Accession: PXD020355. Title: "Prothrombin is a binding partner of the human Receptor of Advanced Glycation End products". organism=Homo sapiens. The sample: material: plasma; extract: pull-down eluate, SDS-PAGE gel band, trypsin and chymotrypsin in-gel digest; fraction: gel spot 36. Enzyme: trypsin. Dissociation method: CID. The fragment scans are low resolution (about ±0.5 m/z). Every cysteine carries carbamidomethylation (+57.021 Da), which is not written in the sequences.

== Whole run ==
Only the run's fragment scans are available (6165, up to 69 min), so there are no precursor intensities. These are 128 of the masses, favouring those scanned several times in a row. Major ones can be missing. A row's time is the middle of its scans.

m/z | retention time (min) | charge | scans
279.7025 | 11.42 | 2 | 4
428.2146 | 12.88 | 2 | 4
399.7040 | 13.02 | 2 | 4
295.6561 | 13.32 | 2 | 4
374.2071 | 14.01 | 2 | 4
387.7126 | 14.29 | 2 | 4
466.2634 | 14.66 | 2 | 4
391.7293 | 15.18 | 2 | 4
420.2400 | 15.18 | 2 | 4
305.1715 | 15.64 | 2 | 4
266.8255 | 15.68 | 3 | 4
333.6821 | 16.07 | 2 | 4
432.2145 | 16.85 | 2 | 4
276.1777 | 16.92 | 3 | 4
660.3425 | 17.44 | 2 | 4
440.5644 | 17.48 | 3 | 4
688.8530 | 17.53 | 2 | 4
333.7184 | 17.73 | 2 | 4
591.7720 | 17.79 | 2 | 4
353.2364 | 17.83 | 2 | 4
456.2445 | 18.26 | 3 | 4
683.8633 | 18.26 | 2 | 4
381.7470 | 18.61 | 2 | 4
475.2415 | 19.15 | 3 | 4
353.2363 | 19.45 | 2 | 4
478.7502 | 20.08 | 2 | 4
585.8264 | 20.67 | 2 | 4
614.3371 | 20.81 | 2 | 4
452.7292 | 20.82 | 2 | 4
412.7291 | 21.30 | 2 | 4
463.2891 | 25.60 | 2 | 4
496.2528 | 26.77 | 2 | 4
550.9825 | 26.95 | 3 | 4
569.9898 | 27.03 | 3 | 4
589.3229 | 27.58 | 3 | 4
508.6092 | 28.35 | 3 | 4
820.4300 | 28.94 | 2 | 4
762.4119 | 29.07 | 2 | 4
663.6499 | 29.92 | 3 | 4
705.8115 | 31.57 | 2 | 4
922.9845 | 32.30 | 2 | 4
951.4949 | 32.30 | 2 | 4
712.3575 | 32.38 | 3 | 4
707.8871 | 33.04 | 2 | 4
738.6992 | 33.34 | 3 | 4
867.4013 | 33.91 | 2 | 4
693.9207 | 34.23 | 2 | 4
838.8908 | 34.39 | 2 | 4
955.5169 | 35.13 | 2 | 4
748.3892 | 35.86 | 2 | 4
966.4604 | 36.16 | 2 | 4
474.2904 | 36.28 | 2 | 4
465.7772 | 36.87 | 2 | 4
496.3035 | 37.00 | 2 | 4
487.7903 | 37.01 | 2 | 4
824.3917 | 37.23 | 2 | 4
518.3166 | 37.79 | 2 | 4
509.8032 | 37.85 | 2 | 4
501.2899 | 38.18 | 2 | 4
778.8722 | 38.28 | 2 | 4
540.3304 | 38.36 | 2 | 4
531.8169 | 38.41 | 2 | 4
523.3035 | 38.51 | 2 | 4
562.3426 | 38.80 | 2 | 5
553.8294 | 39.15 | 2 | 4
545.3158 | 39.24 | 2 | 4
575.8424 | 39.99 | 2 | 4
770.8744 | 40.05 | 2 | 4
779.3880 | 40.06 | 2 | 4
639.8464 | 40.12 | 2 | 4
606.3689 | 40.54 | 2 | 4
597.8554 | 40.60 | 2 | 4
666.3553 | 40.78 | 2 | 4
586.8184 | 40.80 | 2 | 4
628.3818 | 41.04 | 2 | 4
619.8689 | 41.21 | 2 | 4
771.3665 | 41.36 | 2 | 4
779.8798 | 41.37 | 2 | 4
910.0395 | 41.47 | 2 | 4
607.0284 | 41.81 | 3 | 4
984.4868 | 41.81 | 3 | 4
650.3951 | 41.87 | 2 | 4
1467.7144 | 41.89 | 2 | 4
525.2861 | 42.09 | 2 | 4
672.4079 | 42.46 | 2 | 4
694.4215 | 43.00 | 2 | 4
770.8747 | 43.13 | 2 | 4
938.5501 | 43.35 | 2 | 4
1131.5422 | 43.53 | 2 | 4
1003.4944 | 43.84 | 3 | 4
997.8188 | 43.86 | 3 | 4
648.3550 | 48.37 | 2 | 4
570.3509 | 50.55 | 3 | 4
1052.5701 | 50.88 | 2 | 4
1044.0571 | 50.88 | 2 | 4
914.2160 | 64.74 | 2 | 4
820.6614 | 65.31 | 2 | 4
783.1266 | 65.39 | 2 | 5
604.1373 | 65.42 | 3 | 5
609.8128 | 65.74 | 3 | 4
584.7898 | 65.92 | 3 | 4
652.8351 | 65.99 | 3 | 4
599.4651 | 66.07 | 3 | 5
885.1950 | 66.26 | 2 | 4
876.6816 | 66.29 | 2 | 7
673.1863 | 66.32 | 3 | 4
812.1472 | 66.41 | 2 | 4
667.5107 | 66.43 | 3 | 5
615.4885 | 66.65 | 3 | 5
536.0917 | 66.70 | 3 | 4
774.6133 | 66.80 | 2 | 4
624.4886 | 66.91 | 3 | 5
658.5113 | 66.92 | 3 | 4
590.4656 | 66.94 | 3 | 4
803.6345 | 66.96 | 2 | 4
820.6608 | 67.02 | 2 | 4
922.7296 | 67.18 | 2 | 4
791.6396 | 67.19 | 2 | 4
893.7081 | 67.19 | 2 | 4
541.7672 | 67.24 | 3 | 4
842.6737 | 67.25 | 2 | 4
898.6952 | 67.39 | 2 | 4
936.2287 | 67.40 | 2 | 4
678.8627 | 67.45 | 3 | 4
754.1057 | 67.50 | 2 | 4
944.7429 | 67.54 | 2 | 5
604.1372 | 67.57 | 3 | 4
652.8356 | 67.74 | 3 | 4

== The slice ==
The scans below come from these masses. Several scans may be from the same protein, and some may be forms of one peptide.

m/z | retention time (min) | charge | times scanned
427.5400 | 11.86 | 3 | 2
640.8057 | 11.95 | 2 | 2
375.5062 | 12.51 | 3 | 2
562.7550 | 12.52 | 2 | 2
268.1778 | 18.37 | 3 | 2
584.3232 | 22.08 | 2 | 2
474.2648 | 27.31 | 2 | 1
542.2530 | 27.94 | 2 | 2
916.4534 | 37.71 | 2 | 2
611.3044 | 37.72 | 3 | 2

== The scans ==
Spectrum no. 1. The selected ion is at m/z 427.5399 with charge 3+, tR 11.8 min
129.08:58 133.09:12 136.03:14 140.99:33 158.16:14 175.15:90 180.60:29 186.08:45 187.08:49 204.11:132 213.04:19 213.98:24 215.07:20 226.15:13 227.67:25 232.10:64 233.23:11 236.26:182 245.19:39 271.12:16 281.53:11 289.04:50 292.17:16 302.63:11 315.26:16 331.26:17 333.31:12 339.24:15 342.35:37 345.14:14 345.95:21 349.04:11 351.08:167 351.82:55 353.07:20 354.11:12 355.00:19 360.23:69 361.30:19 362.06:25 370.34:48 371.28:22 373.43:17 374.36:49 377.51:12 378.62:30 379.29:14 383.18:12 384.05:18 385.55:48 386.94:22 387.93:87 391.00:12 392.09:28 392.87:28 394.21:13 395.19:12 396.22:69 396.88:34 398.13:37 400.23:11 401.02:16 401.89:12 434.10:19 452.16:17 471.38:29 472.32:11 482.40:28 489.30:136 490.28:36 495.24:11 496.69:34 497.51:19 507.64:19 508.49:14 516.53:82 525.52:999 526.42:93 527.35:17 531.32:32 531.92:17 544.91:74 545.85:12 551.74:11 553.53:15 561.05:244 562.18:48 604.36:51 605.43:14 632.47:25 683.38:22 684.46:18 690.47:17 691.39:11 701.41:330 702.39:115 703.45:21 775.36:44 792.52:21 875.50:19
Annotation: 175.15 y1 +R, 360.23 y3 +GK, 180.60 y3^2, 489.30 y4 +E, 245.19 y4^2, 604.36 y5 +D, 701.41 y6 +P, 351.08 y6^2, 525.52 y9^2 +GYK, 561.05 y10^2 +A, 232.10 b2 +CA, 289.04 b3 +G, 396.88 b7^2, 471.38 y4-H2O, 683.38 y6-H2O, 516.53 y9-H2O^2, 775.36 b7-NH3, 387.93 b7-H2O^2, 204.11 a2, 361.30 y3+i, 472.32 y4-H2O+i, 490.28 y4+i, 605.43 y5+i, 702.39 y6+i
Suggested sequence: CAGYKPDEGKR
Assignment confidence: near certain, 99%

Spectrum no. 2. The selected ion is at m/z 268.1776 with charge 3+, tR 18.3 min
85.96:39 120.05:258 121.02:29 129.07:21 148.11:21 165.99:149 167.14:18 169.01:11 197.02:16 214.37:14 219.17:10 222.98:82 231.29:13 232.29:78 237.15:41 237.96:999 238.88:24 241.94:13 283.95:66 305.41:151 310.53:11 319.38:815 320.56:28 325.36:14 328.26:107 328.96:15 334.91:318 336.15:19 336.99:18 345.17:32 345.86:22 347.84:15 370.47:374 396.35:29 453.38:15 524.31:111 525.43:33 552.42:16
Annotation: 165.99 y1 +F, 237.15 y2 +A, 345.17 y6^2, 370.47 b3 +LKK, 283.95 b5^2 +PV, 319.38 b6^2 +A, 148.11 y1-H2O, 120.05 Imm-F
Suggested sequence: LKKPVAF
Assignment confidence: near certain, 99%

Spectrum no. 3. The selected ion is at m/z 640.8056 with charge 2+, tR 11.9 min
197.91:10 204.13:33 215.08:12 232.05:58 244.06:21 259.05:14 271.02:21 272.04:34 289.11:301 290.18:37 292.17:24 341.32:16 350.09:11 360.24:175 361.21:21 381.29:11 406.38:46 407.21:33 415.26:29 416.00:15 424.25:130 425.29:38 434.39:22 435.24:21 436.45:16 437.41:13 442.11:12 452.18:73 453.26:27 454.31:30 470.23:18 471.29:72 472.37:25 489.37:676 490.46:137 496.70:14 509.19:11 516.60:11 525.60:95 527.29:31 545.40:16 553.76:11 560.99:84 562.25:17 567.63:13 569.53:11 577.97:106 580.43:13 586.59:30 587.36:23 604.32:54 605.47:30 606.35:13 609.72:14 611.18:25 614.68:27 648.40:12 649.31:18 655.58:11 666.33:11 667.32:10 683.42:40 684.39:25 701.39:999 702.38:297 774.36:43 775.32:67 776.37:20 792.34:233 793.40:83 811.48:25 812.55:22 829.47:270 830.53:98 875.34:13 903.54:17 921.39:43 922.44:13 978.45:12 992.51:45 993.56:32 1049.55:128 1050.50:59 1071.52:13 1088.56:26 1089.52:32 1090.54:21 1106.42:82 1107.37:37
The same neutral mass as scan 1, at another charge and at about the same time. The peaks in common include that scan's b2, b3, y3, y4, y5, y6, y9^2 and y10^2.
Annotation: 360.24 y3 +GKR, 489.37 y4 +E, 604.32 y5 +D, 701.39 y6 +P, 829.47 y7 +K, 415.26 y7^2, 992.51 y8 +Y, 1049.55 y9 +G, 525.60 y9^2, 560.99 y10^2 +A, 232.05 b2 +CA, 289.11 b3 +G, 452.18 b4 +Y, 792.34 b7 +KPD, 921.39 b8 +E, 1106.42 b10 +GK, 471.29 y4-H2O, 683.42 y6-H2O, 811.48 y7-H2O, 271.02 b3-H2O, 774.36 b7-H2O, 775.32 b7-NH3, 1088.56 b10-H2O, 1089.52 b10-NH3, 204.13 a2, 424.25 a4, 361.21 y3+i, 453.26 b4+i, 472.37 y4-H2O+i, 490.46 y4+i, 702.38 y6+i, 776.37 b7-NH3+i, 793.40 b7+i, 830.53 y7+i, 922.44 b8+i, 993.56 y8+i, 1050.50 y9+i, 1090.54 b10-NH3+i, 1107.37 b10+i
Suggested sequence: CAGYKPDEGKR
Assignment confidence: near certain, 99%

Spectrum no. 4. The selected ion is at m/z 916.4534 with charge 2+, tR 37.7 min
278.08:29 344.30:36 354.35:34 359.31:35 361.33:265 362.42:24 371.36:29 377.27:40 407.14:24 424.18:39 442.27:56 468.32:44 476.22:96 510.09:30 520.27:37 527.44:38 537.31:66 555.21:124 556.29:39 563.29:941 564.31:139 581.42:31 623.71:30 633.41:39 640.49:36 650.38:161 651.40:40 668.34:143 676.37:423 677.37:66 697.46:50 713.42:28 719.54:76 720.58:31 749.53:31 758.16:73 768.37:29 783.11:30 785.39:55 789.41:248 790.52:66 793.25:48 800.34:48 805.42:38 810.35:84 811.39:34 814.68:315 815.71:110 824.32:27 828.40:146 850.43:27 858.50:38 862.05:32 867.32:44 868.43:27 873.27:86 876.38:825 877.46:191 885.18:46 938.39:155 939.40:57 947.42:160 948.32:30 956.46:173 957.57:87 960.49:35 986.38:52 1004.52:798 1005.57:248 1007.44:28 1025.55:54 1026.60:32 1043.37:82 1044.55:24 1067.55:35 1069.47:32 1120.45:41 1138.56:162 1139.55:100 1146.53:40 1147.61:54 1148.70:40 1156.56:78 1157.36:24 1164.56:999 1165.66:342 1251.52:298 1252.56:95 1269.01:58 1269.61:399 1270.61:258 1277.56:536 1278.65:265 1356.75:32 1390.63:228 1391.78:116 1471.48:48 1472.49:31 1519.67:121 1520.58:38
Annotation: 361.33 y2 +RW, 476.22 y3 +D, 563.29 y4 +S, 676.37 y5 +I, 789.41 y6 +L, 876.38 y7 +S, 947.42 y8 +A, 1004.52 y9 +G, 1164.56 y10 +C, 1277.56 y11 +L, 1390.63 y12 +L, 1519.67 y13 +E, 873.27 y15^2 +PQ, 442.27 b4, 555.21 b5 +L, 668.34 b6 +L, 828.40 b7 +C, 956.46 b9 +GA, 1043.37 b10 +S, 1156.56 b11 +L, 1269.61 b12 +I, 1356.75 b13 +S, 814.68 b15^2 +DR, 858.50 y7-H2O, 1146.53 y10-H2O, 1147.61 y10-NH3, 424.18 b4-H2O, 537.31 b5-H2O, 650.38 b6-H2O, 810.35 b7-H2O, 867.32 b8-H2O, 938.39 b9-H2O, 1025.55 b10-H2O, 1138.56 b11-H2O, 800.34 a7, 362.42 y2+i, 556.29 b5+i, 564.31 y4+i, 677.37 y5+i, 790.52 y6+i, 877.46 y7+i, 948.32 y8+i, 957.57 b9+i, 1005.57 y9+i, 1026.60 b10-H2O+i, 1044.55 b10+i, 1148.70 y10-NH3+i, 1157.36 b11+i, 1165.66 y10+i, 1270.61 b12+i, 1278.65 y11+i, 1391.78 y12+i, 1520.58 y13+i
Suggested sequence: SPQELLCGASLISDRW
Assignment confidence: near certain, 99%

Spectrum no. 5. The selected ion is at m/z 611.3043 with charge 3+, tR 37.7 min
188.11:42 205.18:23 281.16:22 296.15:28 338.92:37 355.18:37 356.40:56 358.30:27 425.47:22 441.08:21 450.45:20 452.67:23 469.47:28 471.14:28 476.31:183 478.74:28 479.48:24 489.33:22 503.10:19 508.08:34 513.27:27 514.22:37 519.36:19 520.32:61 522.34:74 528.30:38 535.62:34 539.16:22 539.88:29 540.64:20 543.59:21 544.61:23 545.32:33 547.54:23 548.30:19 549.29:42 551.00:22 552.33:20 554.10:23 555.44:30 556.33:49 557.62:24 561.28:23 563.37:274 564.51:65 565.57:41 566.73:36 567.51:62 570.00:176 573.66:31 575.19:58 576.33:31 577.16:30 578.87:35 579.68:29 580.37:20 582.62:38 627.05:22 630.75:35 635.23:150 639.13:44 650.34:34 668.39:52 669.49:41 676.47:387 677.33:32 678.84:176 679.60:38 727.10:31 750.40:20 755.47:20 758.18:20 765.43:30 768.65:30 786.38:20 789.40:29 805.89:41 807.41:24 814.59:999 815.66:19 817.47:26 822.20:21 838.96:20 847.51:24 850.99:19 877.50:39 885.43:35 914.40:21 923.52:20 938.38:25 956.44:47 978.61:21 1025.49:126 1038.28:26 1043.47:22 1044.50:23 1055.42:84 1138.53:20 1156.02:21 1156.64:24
Same neutral mass as scan 4, in a different charge state and at about the same time. Shared peaks include scan 4's b9, b10, b11, b15^2, y3, y4, y5 and y6.
Annotation: 205.18 y1 +W, 476.31 y3 +DR, 563.37 y4 +S, 676.47 y5 +I, 789.40 y6 +L, 555.44 b5, 668.39 b6 +L, 885.43 b8 +CG, 956.44 b9 +A, 1043.47 b10 +S, 1156.64 b11 +L, 635.23 b12^2 +I, 678.84 b13^2 +S, 814.59 b15^2 +DR, 545.32 y4-H2O, 296.15 b3-NH3, 1025.49 b10-H2O, 570.00 b11-H2O^2, 564.51 y4+i, 677.33 y5+i
Suggested sequence: SPQELLCGASLISDRW
Assignment confidence: near certain, 99%

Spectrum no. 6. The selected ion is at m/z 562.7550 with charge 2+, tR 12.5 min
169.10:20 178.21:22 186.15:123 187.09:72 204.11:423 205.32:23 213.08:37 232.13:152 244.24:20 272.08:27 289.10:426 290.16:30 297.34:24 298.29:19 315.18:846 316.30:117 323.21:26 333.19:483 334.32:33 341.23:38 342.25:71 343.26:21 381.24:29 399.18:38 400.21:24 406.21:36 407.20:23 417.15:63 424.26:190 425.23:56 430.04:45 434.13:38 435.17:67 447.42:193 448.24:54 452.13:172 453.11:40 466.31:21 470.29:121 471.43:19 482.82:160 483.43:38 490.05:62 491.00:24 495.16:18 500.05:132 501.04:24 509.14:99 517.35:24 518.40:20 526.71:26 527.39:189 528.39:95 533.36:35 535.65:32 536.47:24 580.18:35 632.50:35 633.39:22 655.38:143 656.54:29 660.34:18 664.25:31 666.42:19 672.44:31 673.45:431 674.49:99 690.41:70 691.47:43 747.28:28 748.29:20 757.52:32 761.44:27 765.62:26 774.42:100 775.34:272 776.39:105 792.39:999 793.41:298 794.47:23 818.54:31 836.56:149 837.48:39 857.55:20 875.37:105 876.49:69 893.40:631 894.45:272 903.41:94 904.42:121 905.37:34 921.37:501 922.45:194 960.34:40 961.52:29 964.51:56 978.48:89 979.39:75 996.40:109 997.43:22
Relative to scan 3, the neutral mass is about 156.10 Da lighter. The peaks in common include scan 3's b2, b3, b4, b7 and b8. Shifted by that mass: scan 3's y4 to 333.19 (y3 here), y5 to 448.24 (y4 here), y7 to 673.45 (y6 here), y8 to 836.56 (y7 here), y9 to 893.40 (y8 here).
Annotation: 333.19 y3 +EGK, 448.24 y4 +D, 673.45 y6 +KP, 836.56 y7 +Y, 893.40 y8 +G, 447.42 y8^2, 964.51 y9 +A, 482.82 y9^2, 232.13 b2 +CA, 289.10 b3 +G, 452.13 b4 +Y, 580.18 b5 +K, 792.39 b7 +PD, 921.37 b8 +E, 978.48 b9 +G, 186.15 y2-H2O, 315.18 y3-H2O, 655.38 y6-H2O, 875.37 y8-H2O, 434.13 b4-H2O, 774.42 b7-H2O, 775.34 b7-NH3, 903.41 b8-H2O, 904.42 b8-NH3, 960.34 b9-H2O, 424.26 a4, 204.11 y2 or a2, 453.11 b4+i, 656.54 y6-H2O+i, 674.49 y6+i, 776.39 b7-NH3+i, 793.41 b7+i, 837.48 y7+i, 894.45 y8+i, 905.37 b8-NH3+i, 922.45 b8+i
Suggested sequence: CAGYKPDEGK
Assignment confidence: near certain, 99%

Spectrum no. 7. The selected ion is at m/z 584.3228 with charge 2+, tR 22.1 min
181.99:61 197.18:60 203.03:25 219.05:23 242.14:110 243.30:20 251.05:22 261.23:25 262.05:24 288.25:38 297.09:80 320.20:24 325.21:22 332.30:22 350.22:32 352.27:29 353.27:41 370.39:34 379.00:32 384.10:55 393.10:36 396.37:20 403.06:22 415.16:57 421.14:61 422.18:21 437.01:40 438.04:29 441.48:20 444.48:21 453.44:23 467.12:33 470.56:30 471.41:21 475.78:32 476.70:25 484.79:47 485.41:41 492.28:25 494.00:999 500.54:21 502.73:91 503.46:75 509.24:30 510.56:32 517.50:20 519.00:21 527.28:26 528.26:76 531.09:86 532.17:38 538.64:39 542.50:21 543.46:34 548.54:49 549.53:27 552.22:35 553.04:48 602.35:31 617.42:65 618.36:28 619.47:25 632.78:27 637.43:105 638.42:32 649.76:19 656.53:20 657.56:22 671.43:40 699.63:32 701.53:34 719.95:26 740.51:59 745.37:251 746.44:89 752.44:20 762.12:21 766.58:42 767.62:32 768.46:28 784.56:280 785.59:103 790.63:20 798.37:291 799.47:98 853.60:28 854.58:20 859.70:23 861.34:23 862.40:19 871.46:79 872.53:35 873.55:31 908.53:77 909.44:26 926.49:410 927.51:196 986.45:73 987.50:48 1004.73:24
Annotation: 181.99 y1 +Y, 297.09 y2 +D, 384.10 y3 +S, 531.09 y4 +F, 798.37 y7 +PVA, 926.49 y8 +K, 242.14 b2 +LK, 370.39 b3 +K, 637.43 b6 +PVA, 784.56 b7 +F, 871.46 b8 +S, 986.45 b9 +D, 494.00 b9^2, 352.27 b3-H2O, 353.27 b3-NH3, 532.17 y4+i, 638.42 b6+i, 785.59 b7+i, 799.47 y7+i, 872.53 b8+i, 927.51 y8+i, 987.50 b9+i
Suggested sequence: LKKPVAFSDY
Assignment confidence: near certain, 99%

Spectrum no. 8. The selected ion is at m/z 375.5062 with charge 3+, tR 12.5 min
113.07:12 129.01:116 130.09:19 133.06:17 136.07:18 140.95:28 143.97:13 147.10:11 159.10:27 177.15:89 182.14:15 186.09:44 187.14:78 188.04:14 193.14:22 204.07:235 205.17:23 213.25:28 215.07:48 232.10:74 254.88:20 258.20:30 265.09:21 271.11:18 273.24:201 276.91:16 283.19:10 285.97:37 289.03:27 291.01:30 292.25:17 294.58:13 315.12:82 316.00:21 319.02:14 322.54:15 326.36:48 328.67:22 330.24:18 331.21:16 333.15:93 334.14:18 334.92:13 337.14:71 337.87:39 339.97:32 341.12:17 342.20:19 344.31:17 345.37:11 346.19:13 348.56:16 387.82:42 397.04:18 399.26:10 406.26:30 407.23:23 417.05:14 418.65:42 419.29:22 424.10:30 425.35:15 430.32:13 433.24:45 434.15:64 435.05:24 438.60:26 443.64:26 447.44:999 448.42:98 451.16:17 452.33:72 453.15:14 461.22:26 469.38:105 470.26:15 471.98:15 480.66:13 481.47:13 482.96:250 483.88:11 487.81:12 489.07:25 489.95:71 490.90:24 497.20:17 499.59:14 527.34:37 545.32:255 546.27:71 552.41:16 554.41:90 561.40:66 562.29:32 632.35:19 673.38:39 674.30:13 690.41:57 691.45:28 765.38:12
Same neutral mass as scan 6, at another charge and at about the same time. Shared peaks include that scan's b2, b3, y3, y6, y8^2 and y9^2.
Annotation: 333.15 y3 +EGK, 545.32 y5 +PD, 273.24 y5^2, 673.38 y6 +K, 447.44 y8^2 +GY, 482.96 y9^2 +A, 232.10 b2 +CA, 289.03 b3 +G, 129.01 y1-H2O, 315.12 y3-H2O, 434.15 b4-H2O, 204.07 y2 or a2, 435.05 b4-H2O+i, 546.27 y5+i, 674.30 y6+i
Suggested sequence: CAGYKPDEGK
Assignment confidence: near certain, 99%

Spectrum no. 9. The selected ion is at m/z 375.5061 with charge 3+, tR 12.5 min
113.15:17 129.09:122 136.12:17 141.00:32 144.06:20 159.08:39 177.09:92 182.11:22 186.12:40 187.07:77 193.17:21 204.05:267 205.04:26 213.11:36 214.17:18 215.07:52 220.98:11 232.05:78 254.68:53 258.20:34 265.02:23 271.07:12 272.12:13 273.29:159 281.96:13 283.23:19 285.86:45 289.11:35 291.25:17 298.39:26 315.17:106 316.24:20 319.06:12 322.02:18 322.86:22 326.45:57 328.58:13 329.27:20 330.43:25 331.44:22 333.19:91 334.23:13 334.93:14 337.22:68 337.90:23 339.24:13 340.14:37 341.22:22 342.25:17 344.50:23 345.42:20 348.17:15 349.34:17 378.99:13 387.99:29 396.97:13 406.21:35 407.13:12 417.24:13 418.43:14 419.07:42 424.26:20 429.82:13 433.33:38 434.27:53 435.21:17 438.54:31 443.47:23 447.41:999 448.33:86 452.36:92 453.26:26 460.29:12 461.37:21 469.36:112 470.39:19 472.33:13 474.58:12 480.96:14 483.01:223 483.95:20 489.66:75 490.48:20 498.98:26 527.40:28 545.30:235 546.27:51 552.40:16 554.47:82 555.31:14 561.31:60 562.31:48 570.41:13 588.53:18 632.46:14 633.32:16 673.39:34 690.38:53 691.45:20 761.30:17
Same precursor as scan 8 and at about the same time. Recurring here: scan 8's b2, b3, y3, y5, y5^2, y6, y8^2 and y9^2.
Annotation: 333.19 y3 +EGK, 545.30 y5 +PD, 273.29 y5^2, 673.39 y6 +K, 337.22 y6^2, 447.41 y8^2 +GY, 483.01 y9^2 +A, 232.05 b2 +CA, 289.11 b3 +G, 129.09 y1-H2O, 315.17 y3-H2O, 204.05 y2 or a2, 452.36 b4 or b8-H2O^2, 546.27 y5+i
Suggested sequence: CAGYKPDEGK
Assignment confidence: near certain, 99%

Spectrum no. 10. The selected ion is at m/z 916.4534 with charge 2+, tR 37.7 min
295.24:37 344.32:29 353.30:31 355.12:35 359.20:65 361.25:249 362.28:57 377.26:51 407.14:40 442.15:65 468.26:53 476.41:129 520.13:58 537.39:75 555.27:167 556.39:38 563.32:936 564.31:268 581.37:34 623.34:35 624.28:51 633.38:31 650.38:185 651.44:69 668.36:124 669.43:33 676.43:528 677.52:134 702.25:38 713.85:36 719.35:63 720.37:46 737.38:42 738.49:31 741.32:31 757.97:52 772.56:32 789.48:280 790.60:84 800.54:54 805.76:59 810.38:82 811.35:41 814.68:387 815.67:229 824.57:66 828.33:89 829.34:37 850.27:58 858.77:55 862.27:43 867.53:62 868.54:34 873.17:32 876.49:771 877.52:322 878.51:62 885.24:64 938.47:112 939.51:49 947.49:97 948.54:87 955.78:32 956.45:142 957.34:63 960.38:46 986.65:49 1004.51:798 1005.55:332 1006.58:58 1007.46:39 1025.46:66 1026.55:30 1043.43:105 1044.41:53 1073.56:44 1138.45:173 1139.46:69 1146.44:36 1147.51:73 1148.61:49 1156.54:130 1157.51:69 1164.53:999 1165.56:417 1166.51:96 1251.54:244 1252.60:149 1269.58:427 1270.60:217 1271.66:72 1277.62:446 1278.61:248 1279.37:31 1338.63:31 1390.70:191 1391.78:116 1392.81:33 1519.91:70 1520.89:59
Same precursor as scan 4 and at about the same time. Shared peaks include that scan's y5, y6, y7, y8, y9, y10, y11 and y12.
Annotation: 361.25 y2 +RW, 476.41 y3 +D, 563.32 y4 +S, 676.43 y5 +I, 789.48 y6 +L, 876.49 y7 +S, 947.49 y8 +A, 1004.51 y9 +G, 1164.53 y10 +C, 1277.62 y11 +L, 1390.70 y12 +L, 442.15 b4, 555.27 b5 +L, 668.36 b6 +L, 828.33 b7 +C, 956.45 b9 +GA, 1043.43 b10 +S, 1156.54 b11 +L, 1269.58 b12 +I, 814.68 b15^2 +SDR, 1146.44 y10-H2O, 1147.51 y10-NH3, 295.24 b3-H2O, 537.39 b5-H2O, 650.38 b6-H2O, 810.38 b7-H2O, 938.47 b9-H2O, 1025.46 b10-H2O, 1138.45 b11-H2O, 1251.54 b12-H2O, 1338.63 b13-H2O, 362.28 y2+i, 556.39 b5+i, 564.31 y4+i, 669.43 b6+i, 677.52 y5+i, 790.60 y6+i, 829.34 b7+i, 877.52 y7+i, 957.34 b9+i, 1005.55 y9+i, 1044.41 b10+i, 1148.61 y10-NH3+i, 1157.51 b11+i, 1165.56 y10+i, 1270.60 b12+i, 1278.61 y11+i, 1391.78 y12+i
Suggested sequence: SPQELLCGASLISDRW
Assignment confidence: near certain, 99%

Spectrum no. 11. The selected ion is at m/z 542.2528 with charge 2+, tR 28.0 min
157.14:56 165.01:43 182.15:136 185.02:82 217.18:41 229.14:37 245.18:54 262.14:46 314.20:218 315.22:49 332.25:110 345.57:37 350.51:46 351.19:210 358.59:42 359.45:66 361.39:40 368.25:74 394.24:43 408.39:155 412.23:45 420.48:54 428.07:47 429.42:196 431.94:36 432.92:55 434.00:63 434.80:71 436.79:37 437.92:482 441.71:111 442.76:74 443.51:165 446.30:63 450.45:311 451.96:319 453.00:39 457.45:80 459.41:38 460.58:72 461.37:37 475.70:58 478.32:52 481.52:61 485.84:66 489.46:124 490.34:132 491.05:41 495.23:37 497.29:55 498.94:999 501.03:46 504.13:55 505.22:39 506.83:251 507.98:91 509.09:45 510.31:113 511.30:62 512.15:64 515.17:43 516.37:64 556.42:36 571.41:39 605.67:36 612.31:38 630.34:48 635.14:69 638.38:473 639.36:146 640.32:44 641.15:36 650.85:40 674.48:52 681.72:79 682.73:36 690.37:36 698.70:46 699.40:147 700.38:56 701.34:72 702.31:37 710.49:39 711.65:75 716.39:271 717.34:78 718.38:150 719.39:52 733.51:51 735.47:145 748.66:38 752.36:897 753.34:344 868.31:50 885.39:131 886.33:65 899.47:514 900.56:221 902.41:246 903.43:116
Annotation: 182.15 y1 +Y, 368.25 y2 +W, 638.38 y4 +NR, 752.36 y5 +N, 899.47 y6 +F, 450.45 y6^2, 498.94 y7^2 +P, 185.02 b2 +SP, 332.25 b3 +F, 446.30 b4 +N, 716.39 b6 +NR, 902.41 b7 +W, 451.96 b7^2, 351.19 y2-NH3, 314.20 b3-H2O, 699.40 b6-NH3, 885.39 b7-NH3, 157.14 a2, 639.36 y4+i, 700.38 b6-NH3+i, 717.34 b6+i, 753.34 y5+i, 886.33 b7-NH3+i, 900.56 y6+i, 903.43 b7+i
Suggested sequence: SPFNNRWY
Assignment confidence: near certain, 99%

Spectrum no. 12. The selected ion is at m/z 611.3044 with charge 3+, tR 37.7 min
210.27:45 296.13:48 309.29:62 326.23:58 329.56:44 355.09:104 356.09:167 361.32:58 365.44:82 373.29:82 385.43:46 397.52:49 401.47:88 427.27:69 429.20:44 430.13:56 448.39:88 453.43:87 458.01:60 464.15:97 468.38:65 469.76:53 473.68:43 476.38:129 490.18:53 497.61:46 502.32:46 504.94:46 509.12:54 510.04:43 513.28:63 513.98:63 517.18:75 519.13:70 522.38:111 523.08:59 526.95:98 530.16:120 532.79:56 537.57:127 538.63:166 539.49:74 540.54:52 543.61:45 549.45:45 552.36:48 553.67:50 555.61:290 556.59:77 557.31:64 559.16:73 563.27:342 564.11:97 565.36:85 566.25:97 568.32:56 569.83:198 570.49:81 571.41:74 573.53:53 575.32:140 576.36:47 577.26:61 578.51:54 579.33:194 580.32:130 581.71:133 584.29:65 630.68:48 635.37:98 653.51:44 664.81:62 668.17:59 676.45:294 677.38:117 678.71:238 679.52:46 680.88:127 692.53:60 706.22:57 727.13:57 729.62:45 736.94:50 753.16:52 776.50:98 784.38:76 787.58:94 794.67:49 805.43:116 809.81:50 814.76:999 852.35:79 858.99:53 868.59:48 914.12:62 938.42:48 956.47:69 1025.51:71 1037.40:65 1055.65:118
The same precursor as scan 5 and at about the same time. The peaks in common include that scan's b9, b12^2, b15^2, y3, y4 and y5.
Annotation: 361.32 y2 +RW, 476.38 y3 +D, 563.27 y4 +S, 676.45 y5 +I, 956.47 b9, 522.38 b10^2 +S, 635.37 b12^2 +LI, 814.76 b15^2 +SDR, 564.11 y4+i, 677.38 y5+i
Suggested sequence: SPQELLCGASLISDRW
Assignment confidence: near certain, 99%

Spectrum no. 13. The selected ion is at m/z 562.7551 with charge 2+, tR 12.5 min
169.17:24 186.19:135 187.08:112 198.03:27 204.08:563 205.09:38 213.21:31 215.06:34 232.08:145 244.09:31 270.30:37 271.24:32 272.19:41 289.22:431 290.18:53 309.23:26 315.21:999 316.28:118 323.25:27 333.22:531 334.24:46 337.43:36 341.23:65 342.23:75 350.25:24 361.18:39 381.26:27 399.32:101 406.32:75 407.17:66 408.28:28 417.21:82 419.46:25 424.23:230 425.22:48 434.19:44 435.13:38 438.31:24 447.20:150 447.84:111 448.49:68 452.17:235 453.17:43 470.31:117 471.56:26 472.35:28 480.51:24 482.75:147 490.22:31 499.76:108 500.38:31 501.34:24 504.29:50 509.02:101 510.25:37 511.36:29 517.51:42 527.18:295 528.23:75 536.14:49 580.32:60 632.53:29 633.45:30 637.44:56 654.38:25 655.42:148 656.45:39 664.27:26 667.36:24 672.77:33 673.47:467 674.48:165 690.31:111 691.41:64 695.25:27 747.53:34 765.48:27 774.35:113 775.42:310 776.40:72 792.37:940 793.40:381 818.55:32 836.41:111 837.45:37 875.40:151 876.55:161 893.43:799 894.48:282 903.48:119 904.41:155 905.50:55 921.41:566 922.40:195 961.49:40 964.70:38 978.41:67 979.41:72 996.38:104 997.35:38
Same precursor as scan 6 and at about the same time. The peaks in common include that scan's b8, b9, y3, y6, y7, y8, y8^2 and y9^2.
Annotation: 333.22 y3 +EGK, 673.47 y6 +KPD, 836.41 y7 +Y, 893.43 y8 +G, 447.20 y8^2, 482.75 y9^2 +A, 232.08 b2 +CA, 289.22 b3 +G, 452.17 b4 +Y, 580.32 b5 +K, 792.37 b7 +PD, 921.41 b8 +E, 978.41 b9 +G, 186.19 y2-H2O, 315.21 y3-H2O, 527.18 y5-H2O, 655.42 y6-H2O, 875.40 y8-H2O, 434.19 b4-H2O, 774.35 b7-H2O, 903.48 b8-H2O, 904.41 b8-NH3, 961.49 b9-NH3, 424.23 a4, 204.08 a2 or y2, 453.17 b4+i, 674.48 y6+i, 793.40 b7+i, 837.45 y7+i, 894.48 y8+i, 905.50 b8-NH3+i, 922.40 b8+i
Suggested sequence: CAGYKPDEGK
Assignment confidence: near certain, 99%

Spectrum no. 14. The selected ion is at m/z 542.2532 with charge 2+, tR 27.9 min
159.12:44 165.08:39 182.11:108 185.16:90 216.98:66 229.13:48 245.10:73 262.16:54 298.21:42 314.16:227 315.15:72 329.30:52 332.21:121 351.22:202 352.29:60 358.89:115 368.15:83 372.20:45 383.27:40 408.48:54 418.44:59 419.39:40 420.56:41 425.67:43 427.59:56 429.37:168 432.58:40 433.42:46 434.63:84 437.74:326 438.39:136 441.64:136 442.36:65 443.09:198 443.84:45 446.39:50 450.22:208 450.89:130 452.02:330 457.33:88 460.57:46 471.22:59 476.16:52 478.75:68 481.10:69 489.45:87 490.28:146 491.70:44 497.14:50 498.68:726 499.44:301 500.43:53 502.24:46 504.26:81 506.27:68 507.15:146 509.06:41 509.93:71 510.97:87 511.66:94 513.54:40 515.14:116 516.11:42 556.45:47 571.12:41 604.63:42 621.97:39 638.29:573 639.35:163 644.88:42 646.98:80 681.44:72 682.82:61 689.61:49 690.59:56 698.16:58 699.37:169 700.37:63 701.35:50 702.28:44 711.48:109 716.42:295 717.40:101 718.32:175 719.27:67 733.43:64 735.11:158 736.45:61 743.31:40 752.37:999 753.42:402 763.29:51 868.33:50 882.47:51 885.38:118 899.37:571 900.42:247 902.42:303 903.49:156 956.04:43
Same precursor as scan 11 and at about the same time. Recurring here: that scan's b7^2, y1, y2, y4, y5, y6, y6^2 and y7^2.
Annotation: 182.11 y1 +Y, 368.15 y2 +W, 638.29 y4 +NR, 752.37 y5 +N, 899.37 y6 +F, 450.22 y6^2, 498.68 y7^2 +P, 185.16 b2 +SP, 332.21 b3 +F, 716.42 b6 +NNR, 358.89 b6^2, 902.42 b7 +W, 452.02 b7^2, 506.27 y3-H2O, 314.16 b3-H2O, 699.37 b6-NH3, 885.38 b7-NH3, 159.12 Imm-W, 639.35 y4+i, 700.37 b6-NH3+i, 717.40 b6+i, 753.42 y5+i, 900.42 y6+i, 903.49 b7+i
Suggested sequence: SPFNNRWY
Assignment confidence: near certain, 99%

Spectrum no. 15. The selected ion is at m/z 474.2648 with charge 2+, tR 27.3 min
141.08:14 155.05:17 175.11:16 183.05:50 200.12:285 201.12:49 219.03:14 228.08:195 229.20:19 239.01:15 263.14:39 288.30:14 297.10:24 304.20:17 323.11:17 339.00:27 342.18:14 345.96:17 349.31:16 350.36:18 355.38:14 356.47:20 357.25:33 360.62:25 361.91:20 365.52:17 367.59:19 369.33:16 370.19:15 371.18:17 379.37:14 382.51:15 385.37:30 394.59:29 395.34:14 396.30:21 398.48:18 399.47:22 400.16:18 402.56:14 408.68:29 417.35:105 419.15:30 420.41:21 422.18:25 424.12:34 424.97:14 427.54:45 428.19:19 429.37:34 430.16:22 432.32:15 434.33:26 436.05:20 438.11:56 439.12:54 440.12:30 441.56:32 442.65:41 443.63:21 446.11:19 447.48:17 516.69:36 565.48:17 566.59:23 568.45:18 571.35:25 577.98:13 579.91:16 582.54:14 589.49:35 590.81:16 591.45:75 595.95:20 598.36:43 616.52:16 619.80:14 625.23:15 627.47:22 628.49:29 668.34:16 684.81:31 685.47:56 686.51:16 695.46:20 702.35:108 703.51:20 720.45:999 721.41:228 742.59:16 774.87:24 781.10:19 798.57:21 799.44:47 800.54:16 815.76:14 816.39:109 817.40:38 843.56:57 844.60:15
Annotation: 263.14 y2 +ML, 591.45 y5 +KIS, 720.45 y6 +E, 417.35 y7^2 +I, 228.08 b2 +NI, 357.25 b3 +E, 598.36 b5 +KI, 685.47 b6 +S, 816.39 b7 +M, 702.35 y6-H2O, 799.44 b7-NH3, 200.12 a2, 686.51 b6+i, 703.51 y6-H2O+i, 721.41 y6+i, 800.54 b7-NH3+i, 817.40 b7+i
Suggested sequence: NIEKISML
Assignment confidence: near certain, 99%

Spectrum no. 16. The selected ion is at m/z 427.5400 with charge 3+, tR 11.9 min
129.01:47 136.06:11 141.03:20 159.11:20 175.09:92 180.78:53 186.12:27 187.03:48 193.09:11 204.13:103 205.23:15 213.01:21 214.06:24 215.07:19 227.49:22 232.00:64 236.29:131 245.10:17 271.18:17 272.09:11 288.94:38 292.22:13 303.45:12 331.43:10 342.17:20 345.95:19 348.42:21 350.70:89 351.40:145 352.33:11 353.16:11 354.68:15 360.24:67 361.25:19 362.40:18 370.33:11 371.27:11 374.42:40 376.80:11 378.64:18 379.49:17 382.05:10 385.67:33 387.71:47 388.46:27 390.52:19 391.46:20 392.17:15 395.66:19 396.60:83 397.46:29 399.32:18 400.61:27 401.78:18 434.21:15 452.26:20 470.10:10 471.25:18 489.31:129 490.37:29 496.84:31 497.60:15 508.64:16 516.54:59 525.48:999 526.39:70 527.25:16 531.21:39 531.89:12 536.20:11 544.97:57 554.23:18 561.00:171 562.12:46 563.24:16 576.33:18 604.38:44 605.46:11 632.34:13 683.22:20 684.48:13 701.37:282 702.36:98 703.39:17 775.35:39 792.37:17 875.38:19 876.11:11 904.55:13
The same precursor as scan 1 and at about the same time. The peaks in common include that scan's y3, y3^2, y4, y5, y6, y6^2, y9^2 and y10^2.
Annotation: 175.09 y1 +R, 360.24 y3 +GK, 180.78 y3^2, 489.31 y4 +E, 604.38 y5 +D, 701.37 y6 +P, 351.40 y6^2, 496.84 y8^2 +YK, 525.48 y9^2 +G, 350.70 y9^3, 561.00 y10^2 +A, 232.00 b2 +CA, 396.60 b7^2, 214.06 b2-H2O, 775.35 b7-NH3, 387.71 b7-H2O^2, 204.13 a2, 361.25 y3+i, 490.37 y4+i, 605.46 y5+i, 702.36 y6+i
Suggested sequence: CAGYKPDEGKR
Assignment confidence: near certain, 99%

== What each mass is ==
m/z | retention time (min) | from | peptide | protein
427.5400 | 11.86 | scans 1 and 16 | CAGYKPDEGKR | F2
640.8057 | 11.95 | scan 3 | CAGYKPDEGKR | F2
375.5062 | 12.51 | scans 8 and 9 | CAGYKPDEGK | F2
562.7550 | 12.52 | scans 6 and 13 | CAGYKPDEGK | F2
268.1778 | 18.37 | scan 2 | LKKPVAF | F2
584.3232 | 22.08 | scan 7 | LKKPVAFSDY | F2
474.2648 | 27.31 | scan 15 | NIEKISML | F2
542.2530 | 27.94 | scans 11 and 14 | SPFNNRWY | F2
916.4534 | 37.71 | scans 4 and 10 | SPQELLCGASLISDRW | F2
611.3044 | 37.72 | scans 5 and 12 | SPQELLCGASLISDRW | F2

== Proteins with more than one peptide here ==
- Scans 1, 2, 3, 4, 5, 6, 7, 8, 9, 10, 11, 12, 13, 14, 15 and 16: 7 peptides of Prothrombin (F2, P00734). These scans cover residues 385-400, 437-444, 468-477, 550-560 and 576-583 of its 622 residues.